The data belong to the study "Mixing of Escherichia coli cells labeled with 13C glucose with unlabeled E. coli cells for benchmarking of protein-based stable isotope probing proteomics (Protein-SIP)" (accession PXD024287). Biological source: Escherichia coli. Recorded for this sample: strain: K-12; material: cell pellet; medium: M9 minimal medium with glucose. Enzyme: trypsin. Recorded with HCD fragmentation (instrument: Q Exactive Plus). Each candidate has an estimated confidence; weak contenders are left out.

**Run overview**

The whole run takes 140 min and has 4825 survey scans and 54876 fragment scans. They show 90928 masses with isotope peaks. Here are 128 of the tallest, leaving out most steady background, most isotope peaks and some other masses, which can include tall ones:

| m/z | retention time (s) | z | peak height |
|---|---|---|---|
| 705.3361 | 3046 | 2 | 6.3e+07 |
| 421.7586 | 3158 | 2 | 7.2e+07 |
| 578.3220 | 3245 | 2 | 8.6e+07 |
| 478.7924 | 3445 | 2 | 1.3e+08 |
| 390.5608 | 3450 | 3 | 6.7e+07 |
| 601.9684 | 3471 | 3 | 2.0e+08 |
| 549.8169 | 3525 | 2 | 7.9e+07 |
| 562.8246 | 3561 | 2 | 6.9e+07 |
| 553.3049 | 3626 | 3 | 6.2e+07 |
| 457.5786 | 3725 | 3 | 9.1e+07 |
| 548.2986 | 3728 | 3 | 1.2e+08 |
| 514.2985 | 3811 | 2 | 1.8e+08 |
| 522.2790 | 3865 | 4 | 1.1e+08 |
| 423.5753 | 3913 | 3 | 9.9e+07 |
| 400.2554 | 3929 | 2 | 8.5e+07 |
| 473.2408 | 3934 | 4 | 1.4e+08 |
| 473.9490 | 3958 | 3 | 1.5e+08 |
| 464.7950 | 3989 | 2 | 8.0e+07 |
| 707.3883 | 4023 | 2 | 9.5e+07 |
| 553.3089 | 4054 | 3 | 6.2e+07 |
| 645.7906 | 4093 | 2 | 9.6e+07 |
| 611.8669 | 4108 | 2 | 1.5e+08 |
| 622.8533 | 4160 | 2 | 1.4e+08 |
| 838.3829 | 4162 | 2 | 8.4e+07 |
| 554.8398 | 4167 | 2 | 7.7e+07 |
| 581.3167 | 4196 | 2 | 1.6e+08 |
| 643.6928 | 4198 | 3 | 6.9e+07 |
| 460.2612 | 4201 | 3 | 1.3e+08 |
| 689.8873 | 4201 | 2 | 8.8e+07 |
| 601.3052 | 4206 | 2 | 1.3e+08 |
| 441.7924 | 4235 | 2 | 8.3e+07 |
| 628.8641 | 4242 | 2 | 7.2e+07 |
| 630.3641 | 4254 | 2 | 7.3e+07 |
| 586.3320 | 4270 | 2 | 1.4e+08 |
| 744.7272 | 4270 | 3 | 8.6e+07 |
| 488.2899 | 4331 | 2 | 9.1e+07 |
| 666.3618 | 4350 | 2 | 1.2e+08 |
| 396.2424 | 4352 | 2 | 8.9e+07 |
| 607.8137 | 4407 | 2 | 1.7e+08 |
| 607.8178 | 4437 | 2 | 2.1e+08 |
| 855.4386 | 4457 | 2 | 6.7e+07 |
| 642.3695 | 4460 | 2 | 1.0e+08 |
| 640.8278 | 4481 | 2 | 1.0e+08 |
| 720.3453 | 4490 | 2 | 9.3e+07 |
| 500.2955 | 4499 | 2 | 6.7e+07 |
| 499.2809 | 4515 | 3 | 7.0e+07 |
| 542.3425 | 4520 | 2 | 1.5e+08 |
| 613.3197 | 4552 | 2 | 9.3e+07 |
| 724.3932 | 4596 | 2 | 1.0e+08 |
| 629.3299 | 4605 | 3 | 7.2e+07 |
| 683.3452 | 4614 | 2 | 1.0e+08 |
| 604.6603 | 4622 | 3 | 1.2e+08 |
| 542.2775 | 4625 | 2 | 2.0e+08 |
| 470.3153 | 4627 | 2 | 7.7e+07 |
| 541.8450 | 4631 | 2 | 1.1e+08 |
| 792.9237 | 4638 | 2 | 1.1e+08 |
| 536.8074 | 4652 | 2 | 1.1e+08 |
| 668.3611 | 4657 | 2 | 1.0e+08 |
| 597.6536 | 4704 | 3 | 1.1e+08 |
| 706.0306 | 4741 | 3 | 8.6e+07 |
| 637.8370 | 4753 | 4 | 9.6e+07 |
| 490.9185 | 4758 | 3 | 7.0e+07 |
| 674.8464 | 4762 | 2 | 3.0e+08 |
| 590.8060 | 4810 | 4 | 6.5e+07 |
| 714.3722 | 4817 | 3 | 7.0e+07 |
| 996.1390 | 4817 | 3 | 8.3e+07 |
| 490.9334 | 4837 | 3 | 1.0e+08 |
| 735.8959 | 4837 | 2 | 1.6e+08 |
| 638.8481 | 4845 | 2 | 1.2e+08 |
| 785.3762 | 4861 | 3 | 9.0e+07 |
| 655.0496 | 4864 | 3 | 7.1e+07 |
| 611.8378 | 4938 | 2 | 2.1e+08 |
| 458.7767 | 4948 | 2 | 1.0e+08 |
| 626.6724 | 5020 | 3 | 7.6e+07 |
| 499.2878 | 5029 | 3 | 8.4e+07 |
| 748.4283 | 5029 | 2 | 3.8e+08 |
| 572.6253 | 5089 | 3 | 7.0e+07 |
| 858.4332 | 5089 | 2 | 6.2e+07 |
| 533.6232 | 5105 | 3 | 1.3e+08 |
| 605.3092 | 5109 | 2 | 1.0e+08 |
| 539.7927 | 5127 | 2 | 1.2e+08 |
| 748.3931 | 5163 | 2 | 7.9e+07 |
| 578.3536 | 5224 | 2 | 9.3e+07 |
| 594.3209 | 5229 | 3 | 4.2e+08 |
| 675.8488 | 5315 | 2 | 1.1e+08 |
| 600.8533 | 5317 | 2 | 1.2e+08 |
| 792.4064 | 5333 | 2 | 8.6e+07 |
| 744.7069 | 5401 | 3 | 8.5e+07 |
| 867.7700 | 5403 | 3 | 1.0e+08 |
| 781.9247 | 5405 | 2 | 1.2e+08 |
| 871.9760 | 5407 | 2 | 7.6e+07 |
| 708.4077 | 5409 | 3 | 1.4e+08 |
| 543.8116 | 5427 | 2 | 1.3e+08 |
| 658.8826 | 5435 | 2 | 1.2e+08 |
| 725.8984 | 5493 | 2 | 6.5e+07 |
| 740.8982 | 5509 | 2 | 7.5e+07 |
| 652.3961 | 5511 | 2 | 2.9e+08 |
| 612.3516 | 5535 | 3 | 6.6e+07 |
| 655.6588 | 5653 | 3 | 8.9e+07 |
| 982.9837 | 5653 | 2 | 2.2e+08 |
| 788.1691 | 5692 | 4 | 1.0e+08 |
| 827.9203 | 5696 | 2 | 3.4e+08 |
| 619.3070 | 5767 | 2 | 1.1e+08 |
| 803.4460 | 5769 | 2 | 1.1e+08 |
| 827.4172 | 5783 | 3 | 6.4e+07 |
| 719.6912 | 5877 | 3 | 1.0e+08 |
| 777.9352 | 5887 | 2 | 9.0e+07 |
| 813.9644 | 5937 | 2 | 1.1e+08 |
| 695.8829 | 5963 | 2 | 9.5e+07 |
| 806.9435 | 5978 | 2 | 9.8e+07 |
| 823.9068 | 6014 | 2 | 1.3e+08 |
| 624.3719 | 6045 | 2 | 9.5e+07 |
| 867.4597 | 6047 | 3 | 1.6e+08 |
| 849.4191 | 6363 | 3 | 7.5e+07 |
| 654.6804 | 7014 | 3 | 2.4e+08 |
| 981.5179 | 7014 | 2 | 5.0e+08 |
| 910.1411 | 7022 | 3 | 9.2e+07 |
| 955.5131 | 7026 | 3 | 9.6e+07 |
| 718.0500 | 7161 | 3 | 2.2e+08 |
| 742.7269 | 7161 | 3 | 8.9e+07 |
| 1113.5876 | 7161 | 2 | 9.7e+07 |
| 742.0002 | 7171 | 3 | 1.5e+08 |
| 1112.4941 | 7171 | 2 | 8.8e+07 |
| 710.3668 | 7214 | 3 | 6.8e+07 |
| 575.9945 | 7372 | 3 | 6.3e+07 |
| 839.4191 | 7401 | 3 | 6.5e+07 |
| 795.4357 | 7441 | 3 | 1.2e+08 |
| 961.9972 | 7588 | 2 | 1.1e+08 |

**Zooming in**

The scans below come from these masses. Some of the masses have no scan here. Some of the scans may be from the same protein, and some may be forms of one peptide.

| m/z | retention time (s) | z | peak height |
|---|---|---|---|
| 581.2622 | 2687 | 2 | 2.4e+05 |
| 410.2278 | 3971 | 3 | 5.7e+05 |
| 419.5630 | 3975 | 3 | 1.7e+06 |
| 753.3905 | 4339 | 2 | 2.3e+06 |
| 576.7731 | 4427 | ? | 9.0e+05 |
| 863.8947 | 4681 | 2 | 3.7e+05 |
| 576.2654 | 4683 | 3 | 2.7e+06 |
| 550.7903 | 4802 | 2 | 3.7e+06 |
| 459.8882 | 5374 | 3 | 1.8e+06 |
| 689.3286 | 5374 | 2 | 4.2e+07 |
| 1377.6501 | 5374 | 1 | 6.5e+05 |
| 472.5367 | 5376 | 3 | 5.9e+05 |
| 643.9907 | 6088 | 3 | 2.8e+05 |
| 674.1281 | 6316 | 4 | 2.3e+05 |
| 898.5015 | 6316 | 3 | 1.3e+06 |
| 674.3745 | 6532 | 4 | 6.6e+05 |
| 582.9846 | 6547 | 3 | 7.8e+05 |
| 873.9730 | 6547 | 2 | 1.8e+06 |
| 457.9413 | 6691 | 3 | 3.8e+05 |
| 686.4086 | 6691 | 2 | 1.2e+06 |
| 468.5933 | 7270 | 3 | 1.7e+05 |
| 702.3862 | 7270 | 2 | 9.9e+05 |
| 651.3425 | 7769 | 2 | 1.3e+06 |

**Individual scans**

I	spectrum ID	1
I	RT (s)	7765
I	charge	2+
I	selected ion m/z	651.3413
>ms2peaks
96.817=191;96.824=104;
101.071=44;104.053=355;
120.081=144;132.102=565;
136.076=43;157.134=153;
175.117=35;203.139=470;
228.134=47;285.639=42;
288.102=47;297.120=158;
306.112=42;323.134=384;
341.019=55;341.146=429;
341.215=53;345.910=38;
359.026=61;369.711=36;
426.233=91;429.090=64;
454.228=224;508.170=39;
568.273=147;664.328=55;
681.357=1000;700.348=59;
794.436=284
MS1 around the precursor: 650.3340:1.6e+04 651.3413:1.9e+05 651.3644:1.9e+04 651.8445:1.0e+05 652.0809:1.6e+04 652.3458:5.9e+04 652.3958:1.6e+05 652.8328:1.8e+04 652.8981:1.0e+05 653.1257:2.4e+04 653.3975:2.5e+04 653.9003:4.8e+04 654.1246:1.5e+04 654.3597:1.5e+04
Candidate sequences:
1) [-17.0265]-QTQINLLSSMAI [very strong, 99%]
Fragment annotation: y1 = 132.10; y2 = 203.14; b3 = 341.15; b4 = 454.23; b5 = 568.27; b6 = 681.36; b7 = 794.44; b3-H2O = 323.13; b6-NH3 = 664.33; a4 = 426.23; int. IN = 228.13; int. SSM-H2O = 288.10; int. SSM = 306.11; int. INL = 341.22; Q immonium = 101.07; M immonium = 104.05

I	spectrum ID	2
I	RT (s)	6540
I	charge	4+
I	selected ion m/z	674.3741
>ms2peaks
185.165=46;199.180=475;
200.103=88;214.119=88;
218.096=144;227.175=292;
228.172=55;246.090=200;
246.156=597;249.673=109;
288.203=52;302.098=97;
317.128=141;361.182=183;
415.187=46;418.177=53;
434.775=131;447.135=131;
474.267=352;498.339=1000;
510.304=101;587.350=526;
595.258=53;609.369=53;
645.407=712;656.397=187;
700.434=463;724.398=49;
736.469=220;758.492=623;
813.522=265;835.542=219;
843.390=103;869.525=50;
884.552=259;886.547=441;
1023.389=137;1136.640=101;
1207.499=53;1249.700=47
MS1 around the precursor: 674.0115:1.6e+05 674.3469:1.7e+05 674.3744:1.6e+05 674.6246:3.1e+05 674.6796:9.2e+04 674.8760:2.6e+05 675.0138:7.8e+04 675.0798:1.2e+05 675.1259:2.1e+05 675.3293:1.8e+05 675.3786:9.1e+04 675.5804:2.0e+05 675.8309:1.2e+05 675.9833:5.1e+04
Candidate sequences:
1) LIVKPNAVN[+0.9840]GELSEDDIQLFPLLR [moderate, 80%]
2) something unlisted [very weak, 20%]
Fragment annotation: y2 = 288.20; y4 = 498.34; y4 2+ = 249.67; y5 = 645.41; y6 = 758.49; y7 = 886.55; b2 = 227.18; b7 = 736.47; b8 = 835.54; b11 = 1136.64; b12 = 1249.70; y7-NH3 = 869.53; b14-H2O 2+ = 724.40; a2 = 199.18; int. VK = 228.17; int. N[+0.9840]GE = 302.10; int. SEDD = 447.14

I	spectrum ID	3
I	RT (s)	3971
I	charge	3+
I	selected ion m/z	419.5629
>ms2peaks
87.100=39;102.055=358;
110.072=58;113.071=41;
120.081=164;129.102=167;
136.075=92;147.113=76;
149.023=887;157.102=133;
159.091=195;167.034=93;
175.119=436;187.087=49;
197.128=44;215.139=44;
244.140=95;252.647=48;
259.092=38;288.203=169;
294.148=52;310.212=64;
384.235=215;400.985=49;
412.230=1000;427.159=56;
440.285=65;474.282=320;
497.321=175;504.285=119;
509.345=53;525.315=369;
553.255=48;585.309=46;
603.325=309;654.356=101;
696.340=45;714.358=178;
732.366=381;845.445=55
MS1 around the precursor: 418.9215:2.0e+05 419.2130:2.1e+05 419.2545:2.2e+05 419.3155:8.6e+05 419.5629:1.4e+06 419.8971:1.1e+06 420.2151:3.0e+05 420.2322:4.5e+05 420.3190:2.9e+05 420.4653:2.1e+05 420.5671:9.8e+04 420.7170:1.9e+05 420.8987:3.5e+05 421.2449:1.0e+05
Candidate sequences:
1) RSPAIEEWLR [very strong, 99%]
Fragment annotation: y1 = 175.12; y2 = 288.20; y3 = 474.28; y4 = 603.33; y5 = 732.37; y6 = 845.45; b2 = 244.14; b4 = 412.23; b5 = 525.32; b6 = 654.36; y4-H2O = 585.31; y5-H2O = 714.36; a4 = 384.24; a5 = 497.32; int. EE = 259.09; E immonium = 102.06; W immonium = 159.09

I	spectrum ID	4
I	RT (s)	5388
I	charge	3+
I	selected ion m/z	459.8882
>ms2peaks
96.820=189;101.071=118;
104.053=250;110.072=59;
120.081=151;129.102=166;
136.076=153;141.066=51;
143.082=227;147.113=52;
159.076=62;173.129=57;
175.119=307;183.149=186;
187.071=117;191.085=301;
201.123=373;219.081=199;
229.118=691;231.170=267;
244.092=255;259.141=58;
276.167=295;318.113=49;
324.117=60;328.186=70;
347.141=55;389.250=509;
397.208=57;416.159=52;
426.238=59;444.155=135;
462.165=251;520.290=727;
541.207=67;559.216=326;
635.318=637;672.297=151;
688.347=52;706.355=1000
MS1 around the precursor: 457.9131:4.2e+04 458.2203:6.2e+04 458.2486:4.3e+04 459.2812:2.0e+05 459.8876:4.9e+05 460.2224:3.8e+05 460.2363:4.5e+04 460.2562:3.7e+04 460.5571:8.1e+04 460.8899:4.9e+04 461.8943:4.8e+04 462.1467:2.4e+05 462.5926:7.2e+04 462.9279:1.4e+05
Candidate sequences:
1) SMQDPIADMLTR [very strong, 99%]
Fragment annotation: y1 = 175.12; y2 = 276.17; y3 = 389.25; y4 = 520.29; y5 = 635.32; y6 = 706.36; b2 = 219.08; b3 = 347.14; b4 = 462.17; b5 = 559.22; b6 = 672.30; y2-NH3 = 259.14; y6-H2O = 688.35; b4-H2O = 444.16; b5-H2O = 541.21; a2 = 191.09; int. AD-CO = 159.08; int. AD = 187.07; int. QD = 244.09; int. ADM = 318.11; int. DPIA = 397.21; Q immonium = 101.07; M immonium = 104.05

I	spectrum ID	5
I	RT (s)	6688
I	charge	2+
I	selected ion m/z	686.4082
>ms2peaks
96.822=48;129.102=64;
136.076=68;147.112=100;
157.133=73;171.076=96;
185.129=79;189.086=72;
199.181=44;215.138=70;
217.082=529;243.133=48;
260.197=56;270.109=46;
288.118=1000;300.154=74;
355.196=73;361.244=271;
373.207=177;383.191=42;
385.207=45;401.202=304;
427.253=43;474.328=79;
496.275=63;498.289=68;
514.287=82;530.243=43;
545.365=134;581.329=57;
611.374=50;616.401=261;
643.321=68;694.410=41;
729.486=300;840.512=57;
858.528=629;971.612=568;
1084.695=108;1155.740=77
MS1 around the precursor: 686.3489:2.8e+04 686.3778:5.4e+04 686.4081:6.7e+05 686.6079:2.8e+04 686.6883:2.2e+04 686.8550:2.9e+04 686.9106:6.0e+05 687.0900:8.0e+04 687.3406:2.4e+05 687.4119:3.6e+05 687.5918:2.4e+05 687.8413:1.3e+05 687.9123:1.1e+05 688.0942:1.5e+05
Candidate sequences:
1) TDALLEIAAITLK [very strong, 99%]
Fragment annotation: y1 = 147.11; y2 = 260.20; y3 = 361.24; y4 = 474.33; y5 = 545.37; y6 = 616.40; y7 = 729.49; y8 = 858.53; y9 = 971.61; y10 = 1084.70; y11 = 1155.74; b2 = 217.08; b3 = 288.12; b4 = 401.20; b5 = 514.29; y1-H2O = 129.10; y8-H2O = 840.51; b3-H2O = 270.11; b4-H2O = 383.19; b5-H2O = 496.28; a2 = 189.09; a4 = 373.21; int. AL-CO = 157.13; int. AL = 185.13; int. IT = 215.14; int. LE = 243.13; int. DAL = 300.15; int. EIAA = 385.21; int. ALLE = 427.25

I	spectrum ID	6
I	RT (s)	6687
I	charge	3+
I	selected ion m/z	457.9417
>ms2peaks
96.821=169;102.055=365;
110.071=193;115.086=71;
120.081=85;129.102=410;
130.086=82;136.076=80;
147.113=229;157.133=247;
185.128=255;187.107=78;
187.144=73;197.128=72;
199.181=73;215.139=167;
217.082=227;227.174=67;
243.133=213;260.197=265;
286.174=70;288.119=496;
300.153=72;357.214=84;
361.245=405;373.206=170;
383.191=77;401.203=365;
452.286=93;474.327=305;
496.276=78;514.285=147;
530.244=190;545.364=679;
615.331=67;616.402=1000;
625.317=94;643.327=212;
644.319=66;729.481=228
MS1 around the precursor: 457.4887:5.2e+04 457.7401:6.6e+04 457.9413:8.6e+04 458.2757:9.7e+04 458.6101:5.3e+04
The same neutral mass as scan 5, in a different charge state and at about the same time. Recurring here: scan 5's b5, y1, y2, y3, y4, y5, y6 and y7.
Candidate sequences:
1) TDALLEIAAITLK [very strong, 99%]
Fragment annotation: y1 = 147.11; y2 = 260.20; y3 = 361.25; y4 = 474.33; y5 = 545.36; y6 = 616.40; y7 = 729.48; b2 = 217.08; b3 = 288.12; b4 = 401.20; b5 = 514.29; b6 = 643.33; y1-H2O = 129.10; y1-NH3 = 130.09; b4-H2O = 383.19; b5-H2O = 496.28; b6-H2O = 625.32; a4 = 373.21; a6 = 615.33; int. AL-CO = 157.13; int. AL = 185.13; int. IT-CO = 187.14; int. IT-H2O = 197.13; int. LL-CO = 199.18; int. IT = 215.14; int. LL = 227.17; int. LE = 243.13; int. AIT = 286.17; int. DAL = 300.15; int. AAIT = 357.21; E immonium = 102.06

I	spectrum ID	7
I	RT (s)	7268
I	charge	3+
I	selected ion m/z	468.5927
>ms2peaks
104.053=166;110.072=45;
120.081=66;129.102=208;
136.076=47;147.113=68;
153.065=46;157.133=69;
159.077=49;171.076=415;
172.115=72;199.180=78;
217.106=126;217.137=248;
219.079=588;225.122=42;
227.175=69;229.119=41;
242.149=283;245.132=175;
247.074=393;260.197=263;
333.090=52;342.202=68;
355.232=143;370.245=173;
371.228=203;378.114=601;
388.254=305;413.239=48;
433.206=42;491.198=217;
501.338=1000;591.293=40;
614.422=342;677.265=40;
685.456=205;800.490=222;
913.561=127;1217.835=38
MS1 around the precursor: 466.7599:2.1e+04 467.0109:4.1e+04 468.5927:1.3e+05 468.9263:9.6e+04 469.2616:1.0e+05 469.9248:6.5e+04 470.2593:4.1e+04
Candidate sequences:
1) DMMLLDALIQLK [very strong, 99%]
Fragment annotation: y1 = 147.11; y2 = 260.20; y3 = 388.25; y4 = 501.34; y5 = 614.42; y6 = 685.46; y7 = 800.49; y8 = 913.56; b2 = 247.07; b3 = 378.11; b4 = 491.20; y1-H2O = 129.10; y3-H2O = 370.25; y3-NH3 = 371.23; a2 = 219.08; int. LL-CO = 199.18; int. ML-CO = 217.14; int. LL = 227.18; int. LD = 229.12; int. IQ = 242.15; int. ML = 245.13; int. LLD = 342.20; int. LIQ = 355.23; int. LLDA = 413.24; M immonium = 104.05

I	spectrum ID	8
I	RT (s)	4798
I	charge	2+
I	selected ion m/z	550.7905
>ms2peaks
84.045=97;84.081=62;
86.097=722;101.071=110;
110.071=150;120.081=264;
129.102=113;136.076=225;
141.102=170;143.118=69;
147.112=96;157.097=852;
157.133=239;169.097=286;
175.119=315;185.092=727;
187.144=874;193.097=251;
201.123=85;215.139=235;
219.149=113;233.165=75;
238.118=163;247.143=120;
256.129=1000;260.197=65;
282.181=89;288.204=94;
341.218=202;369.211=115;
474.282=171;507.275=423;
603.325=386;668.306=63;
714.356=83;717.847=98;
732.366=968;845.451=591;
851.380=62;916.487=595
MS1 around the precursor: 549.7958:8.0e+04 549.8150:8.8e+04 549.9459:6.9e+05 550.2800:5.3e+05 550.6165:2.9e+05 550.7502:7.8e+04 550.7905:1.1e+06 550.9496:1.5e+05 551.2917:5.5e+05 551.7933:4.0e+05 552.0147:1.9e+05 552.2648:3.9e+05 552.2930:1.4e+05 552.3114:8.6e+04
Relative to scan 3, this peptide measures about 156.10 Da lighter. Shared peaks include scan 3's y1, y2, y3, y4, y5 and y6. Moved by the same mass: that scan's b4 to 256.13 (b3 here), b5 to 369.21 (b4 here).
Candidate sequences:
1) SPAIEEWLR [very strong, 99%]
Fragment annotation: y1 = 175.12; y2 = 288.20; y3 = 474.28; y4 = 603.33; y5 = 732.37; y6 = 845.45; y7 = 916.49; y8 2+ = 507.28; b2 = 185.09; b3 = 256.13; b4 = 369.21; y5-H2O = 714.36; b3-H2O = 238.12; a2 = 157.10; a4 = 341.22; int. PA-CO = 141.10; int. PA = 169.10; int. PAI = 282.18; E-H2O immonium = 84.05; L/I immonium = 86.10

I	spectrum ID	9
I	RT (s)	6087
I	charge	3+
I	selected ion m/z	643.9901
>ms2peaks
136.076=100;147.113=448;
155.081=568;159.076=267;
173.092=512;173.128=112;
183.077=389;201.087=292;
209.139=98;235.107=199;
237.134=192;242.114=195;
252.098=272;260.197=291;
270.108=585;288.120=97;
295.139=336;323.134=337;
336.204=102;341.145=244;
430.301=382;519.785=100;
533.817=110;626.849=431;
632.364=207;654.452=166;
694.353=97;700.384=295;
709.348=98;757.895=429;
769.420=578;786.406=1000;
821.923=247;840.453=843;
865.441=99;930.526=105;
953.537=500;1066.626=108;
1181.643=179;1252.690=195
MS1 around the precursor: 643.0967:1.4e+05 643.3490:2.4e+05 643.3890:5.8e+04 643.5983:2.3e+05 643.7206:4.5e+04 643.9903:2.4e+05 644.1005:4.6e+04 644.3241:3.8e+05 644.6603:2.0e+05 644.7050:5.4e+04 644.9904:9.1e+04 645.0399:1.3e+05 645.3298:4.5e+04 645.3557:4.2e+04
Candidate sequences:
1) EASAGN[+0.9840]FADLLAHSDGLIK [very strong, 99%]
Fragment annotation: y1 = 147.11; y2 = 260.20; y4 = 430.30; y6 = 632.36; y7 = 769.42; y8 = 840.45; y9 = 953.54; y10 = 1066.63; y10 2+ = 533.82; y11 = 1181.64; y12 = 1252.69; y12 2+ = 626.85; y13 2+ = 700.38; y14 2+ = 757.90; y15 2+ = 786.41; y16 2+ = 821.92; y17 2+ = 865.44; b2 = 201.09; b3 = 288.12; b2-H2O = 183.08; b3-H2O = 270.11; b4-H2O = 341.15; a2 = 173.09; int. AS = 159.08

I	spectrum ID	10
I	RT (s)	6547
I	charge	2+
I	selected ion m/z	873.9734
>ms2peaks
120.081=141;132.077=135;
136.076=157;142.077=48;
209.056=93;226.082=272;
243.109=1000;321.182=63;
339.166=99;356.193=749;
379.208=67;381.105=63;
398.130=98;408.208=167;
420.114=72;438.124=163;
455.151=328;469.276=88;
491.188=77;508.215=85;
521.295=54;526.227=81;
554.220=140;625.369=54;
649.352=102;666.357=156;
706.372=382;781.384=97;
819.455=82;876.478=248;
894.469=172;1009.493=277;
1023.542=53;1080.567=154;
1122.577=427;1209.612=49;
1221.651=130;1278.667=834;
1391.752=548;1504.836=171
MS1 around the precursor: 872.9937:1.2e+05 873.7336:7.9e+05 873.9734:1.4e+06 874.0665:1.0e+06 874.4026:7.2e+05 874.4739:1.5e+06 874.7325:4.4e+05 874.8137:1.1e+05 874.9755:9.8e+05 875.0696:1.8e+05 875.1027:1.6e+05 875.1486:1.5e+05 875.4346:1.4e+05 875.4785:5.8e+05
Candidate sequences:
1) NQIIGVLDIDSTVFGR [very strong, 99%]
Fragment annotation: y3 = 379.21; y6 = 666.36; y7 = 781.38; y8 = 894.47; y9 = 1009.49; y10 = 1122.58; y11 = 1221.65; y12 = 1278.67; y13 = 1391.75; y14 = 1504.84; b2 = 243.11; b3 = 356.19; b4 = 469.28; b6 = 625.37; b2-NH3 = 226.08; b3-NH3 = 339.17; F immonium = 120.08

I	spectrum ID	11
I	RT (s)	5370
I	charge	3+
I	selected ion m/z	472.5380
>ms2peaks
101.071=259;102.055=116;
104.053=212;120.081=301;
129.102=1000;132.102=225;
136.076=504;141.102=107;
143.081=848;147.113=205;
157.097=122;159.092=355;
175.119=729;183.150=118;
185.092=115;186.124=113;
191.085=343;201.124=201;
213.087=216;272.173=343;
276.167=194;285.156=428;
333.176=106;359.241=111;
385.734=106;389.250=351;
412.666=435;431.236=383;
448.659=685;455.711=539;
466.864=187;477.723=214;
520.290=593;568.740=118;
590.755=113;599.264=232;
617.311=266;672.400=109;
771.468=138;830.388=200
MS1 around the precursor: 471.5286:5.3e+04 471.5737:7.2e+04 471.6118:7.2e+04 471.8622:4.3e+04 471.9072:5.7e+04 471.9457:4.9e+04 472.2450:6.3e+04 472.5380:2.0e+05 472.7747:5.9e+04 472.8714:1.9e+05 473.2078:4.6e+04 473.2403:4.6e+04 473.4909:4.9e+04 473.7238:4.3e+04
Candidate sequences:
1) SMQDPIADMLTR and a potassium ion in place of a proton (+37.956 Da), position not fixed by the fragments [weak, 40%]
2) something unlisted [weak, 60%]
Fragment annotation: y1 = 175.12; y2 = 276.17; y3 = 389.25; y4 = 520.29; y10 2+ = 599.26; y3-H2O 2+ = 186.12; y5-H2O = 617.31; y10-NH3 2+ = 590.76; a2 = 191.09; prec-NH3 3+ = 466.86; Q immonium = 101.07; M immonium = 104.05

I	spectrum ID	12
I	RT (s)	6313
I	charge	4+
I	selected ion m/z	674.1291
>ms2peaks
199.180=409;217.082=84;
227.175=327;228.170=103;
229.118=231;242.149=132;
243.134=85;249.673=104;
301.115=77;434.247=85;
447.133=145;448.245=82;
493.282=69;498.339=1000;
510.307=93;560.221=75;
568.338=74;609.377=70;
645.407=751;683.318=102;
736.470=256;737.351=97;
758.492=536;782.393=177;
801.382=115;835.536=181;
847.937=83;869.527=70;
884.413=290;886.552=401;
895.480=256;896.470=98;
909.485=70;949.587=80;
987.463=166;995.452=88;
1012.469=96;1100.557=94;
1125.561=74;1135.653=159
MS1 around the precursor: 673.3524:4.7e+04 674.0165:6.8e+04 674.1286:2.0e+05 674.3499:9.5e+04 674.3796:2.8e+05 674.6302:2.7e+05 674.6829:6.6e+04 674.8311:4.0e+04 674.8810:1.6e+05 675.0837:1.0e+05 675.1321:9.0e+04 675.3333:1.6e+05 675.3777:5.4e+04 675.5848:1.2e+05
Candidate sequences:
1) LIVKPNAVNGELSEDDIQLFPLLR [strong, 90%]
Fragment annotation: y4 = 498.34; y4 2+ = 249.67; y5 = 645.41; y6 = 758.49; y7 = 886.55; b2 = 227.18; b7 = 736.47; b8 = 835.54; b9 = 949.59; b11 = 1135.65; b16 2+ = 847.94; y7-NH3 = 869.53; b17-H2O 2+ = 895.48; a2 = 199.18; int. SE = 217.08; int. VK = 228.17; int. DI = 229.12; int. IQ = 242.15; int. EL = 243.13; int. NGE = 301.12; int. SEDD = 447.13

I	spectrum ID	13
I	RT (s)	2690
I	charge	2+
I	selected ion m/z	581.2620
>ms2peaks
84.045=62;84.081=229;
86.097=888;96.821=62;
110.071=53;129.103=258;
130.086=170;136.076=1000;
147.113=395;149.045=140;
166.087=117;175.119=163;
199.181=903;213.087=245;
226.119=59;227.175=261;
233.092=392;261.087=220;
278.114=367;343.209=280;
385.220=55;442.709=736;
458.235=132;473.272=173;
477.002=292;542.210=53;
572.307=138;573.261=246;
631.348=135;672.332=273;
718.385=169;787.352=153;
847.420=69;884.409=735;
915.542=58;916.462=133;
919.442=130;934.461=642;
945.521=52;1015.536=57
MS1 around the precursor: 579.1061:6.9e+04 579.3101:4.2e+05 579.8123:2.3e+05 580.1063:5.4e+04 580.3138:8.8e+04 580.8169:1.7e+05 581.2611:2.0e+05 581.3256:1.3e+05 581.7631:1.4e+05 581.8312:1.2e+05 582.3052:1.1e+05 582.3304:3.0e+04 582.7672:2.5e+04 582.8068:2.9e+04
Candidate sequences:
1) YNPDVDDAPR [very strong, 99%]
Fragment annotation: y1 = 175.12; y3 = 343.21; y4 = 458.24; y5 = 573.26; y6 = 672.33; y7 = 787.35; y8 = 884.41; y8 2+ = 442.71; b2 = 278.11; b2-NH3 = 261.09; int. PD = 213.09; int. PDVDD = 542.21; Y immonium = 136.08

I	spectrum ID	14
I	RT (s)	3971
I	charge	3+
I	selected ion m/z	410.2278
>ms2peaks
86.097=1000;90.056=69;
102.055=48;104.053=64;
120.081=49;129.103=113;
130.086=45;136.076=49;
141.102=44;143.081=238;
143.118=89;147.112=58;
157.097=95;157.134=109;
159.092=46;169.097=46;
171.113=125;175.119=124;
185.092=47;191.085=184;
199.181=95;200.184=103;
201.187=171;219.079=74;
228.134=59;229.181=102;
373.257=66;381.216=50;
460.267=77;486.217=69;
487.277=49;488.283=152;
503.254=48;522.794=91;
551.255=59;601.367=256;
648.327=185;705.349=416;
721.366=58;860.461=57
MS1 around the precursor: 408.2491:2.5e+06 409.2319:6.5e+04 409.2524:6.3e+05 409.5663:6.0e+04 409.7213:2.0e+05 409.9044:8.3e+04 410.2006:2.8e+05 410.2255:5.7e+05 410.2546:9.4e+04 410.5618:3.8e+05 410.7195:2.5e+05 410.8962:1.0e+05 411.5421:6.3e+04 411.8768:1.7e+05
Candidate sequences:
1) SPAIEEWLRK [strong, 90%]
Fragment annotation: y1 = 147.11; y6 = 860.46; y7 2+ = 487.28; y8 2+ = 522.79; y9 3+ = 381.22; b2 = 185.09; y1-H2O = 129.10; y1-NH3 = 130.09; a2 = 157.10; a3 = 228.13; L/I immonium = 86.10; E immonium = 102.06; W immonium = 159.09

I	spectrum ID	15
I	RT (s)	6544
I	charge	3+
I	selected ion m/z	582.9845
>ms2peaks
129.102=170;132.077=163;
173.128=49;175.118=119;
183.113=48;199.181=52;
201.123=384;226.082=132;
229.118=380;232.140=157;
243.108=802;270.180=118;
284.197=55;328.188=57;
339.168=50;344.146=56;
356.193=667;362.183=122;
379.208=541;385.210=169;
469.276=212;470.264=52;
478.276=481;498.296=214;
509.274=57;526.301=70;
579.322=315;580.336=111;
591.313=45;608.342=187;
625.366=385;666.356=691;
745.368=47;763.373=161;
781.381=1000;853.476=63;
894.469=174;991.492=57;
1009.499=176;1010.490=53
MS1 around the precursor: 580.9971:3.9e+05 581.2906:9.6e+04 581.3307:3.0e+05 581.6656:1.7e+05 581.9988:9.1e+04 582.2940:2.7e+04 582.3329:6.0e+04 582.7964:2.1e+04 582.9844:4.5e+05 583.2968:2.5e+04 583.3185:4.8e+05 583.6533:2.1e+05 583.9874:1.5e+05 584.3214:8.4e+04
The same neutral mass as scan 10, at another charge and at about the same time. Shared peaks include scan 10's b3, b4, b6, y3, y6, y7, y8 and y9.
Candidate sequences:
1) NQIIGVLDIDSTVFGR [very strong, 99%]
Fragment annotation: y1 = 175.12; y2 = 232.14; y3 = 379.21; y4 = 478.28; y5 = 579.32; y6 = 666.36; y7 = 781.38; y8 = 894.47; y9 = 1009.50; b2 = 243.11; b3 = 356.19; b4 = 469.28; b5 = 526.30; b6 = 625.37; b8 = 853.48; y3-NH3 = 362.18; y7-H2O = 763.37; y9-H2O = 991.49; b2-NH3 = 226.08; b3-NH3 = 339.17; b5-NH3 = 509.27; b6-NH3 = 608.34; int. TV-CO = 173.13; int. TV-H2O = 183.11; int. TV = 201.12; int. LD = 229.12; int. IGV = 270.18; int. IIG = 284.20; int. VLD = 328.19; int. DID = 344.15; int. GVLD = 385.21

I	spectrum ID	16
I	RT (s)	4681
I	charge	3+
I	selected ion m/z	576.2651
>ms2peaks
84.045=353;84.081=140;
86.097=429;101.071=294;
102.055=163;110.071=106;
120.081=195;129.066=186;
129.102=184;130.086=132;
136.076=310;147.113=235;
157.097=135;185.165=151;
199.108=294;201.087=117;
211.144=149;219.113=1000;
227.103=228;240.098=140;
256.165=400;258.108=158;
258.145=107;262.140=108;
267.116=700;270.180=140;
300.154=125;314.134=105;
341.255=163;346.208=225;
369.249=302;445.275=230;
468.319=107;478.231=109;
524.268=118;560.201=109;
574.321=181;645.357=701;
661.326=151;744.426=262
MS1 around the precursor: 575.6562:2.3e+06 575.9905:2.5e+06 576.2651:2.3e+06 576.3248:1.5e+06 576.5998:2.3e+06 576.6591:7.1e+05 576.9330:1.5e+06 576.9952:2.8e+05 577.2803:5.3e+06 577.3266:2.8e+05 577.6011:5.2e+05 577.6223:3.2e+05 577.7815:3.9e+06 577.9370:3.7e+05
Candidate sequences:
1) YMPESMDIVHYVDK [strong, 90%]
Fragment annotation: y1 = 147.11; y2 = 262.14; y4 = 524.27; y5 = 661.33; y12 3+ = 478.23; y1-H2O = 129.10; y1-NH3 = 130.09; a2 = 267.12; int. PES = 314.13; int. PESMD = 560.20; E-H2O immonium = 84.05; K-NH3 immonium = 84.08; L/I immonium = 86.10; E immonium = 102.06; H immonium = 110.07; Y immonium = 136.08
Looks chimeric with: VGVIVGAEQQVAEVAQK (3+), giving b2 = 157.10; b3 = 256.17; y3 = 346.21; b4 = 369.25; y4 = 445.28; b5 = 468.32; y5 = 574.32; y6 = 645.36; y7 = 744.43

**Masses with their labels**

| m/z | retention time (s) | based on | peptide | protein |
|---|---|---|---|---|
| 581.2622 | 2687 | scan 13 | YNPDVDDAPR | sdhB |
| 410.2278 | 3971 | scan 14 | SPAIEEWLRK | grxB |
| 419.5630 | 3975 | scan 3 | RSPAIEEWLR | grxB |
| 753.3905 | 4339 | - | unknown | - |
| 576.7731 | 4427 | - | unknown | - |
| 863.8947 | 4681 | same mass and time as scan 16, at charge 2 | YMPESMDIVHYVDK | grxB |
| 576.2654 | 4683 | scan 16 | YMPESMDIVHYVDK | grxB |
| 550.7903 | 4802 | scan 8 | SPAIEEWLR | grxB |
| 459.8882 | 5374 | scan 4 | SMQDPIADMLTR | rpsH |
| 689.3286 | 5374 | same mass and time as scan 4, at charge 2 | SMQDPIADMLTR | rpsH |
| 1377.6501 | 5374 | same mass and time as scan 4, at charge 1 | SMQDPIADMLTR | rpsH |
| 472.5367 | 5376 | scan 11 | SMQDPIADMLTR + a potassium ion in place of a proton (+37.956 Da) (site open) (only a guess) | rpsH, if the peptide is right |
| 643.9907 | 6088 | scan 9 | EASAGN[+0.9840]FADLLAHSDGLIK | grxB |
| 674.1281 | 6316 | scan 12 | LIVKPNAVNGELSEDDIQLFPLLR | grxB |
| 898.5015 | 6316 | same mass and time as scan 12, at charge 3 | LIVKPNAVNGELSEDDIQLFPLLR | grxB |
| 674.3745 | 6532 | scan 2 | LIVKPNAVN[+0.9840]GELSEDDIQLFPLLR (uncertain) | grxB, if the peptide is right |
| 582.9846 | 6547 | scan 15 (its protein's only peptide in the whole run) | NQIIGVLDIDSTVFGR | msrC (rests on one peptide) |
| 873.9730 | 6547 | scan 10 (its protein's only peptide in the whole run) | NQIIGVLDIDSTVFGR | msrC (rests on one peptide) |
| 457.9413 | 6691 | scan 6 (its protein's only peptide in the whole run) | TDALLEIAAITLK | rnt (rests on one peptide) |
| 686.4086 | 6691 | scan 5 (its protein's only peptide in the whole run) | TDALLEIAAITLK | rnt (rests on one peptide) |
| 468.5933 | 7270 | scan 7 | DMMLLDALIQLK | sdhB |
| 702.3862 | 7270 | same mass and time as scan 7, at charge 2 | DMMLLDALIQLK | sdhB |
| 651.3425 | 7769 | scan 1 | [-17.0265]-QTQINLLSSMAI | grxB |

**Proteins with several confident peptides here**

- Scans 1, 3, 8, 9, 12, 14 and 16: 7 peptides of Glutaredoxin 2 (grxB, P0AC61). These scans cover residues 58-71, 82-92, 127-145, 157-180 and 204-215 of its 215 residues. Scan 2 may belong here too.
- Scans 7 and 13: 2 peptides of Succinate dehydrogenase iron-sulfur subunit (sdhB, P07014). These scans cover residues 10-19 and 32-43 of its 238 residues.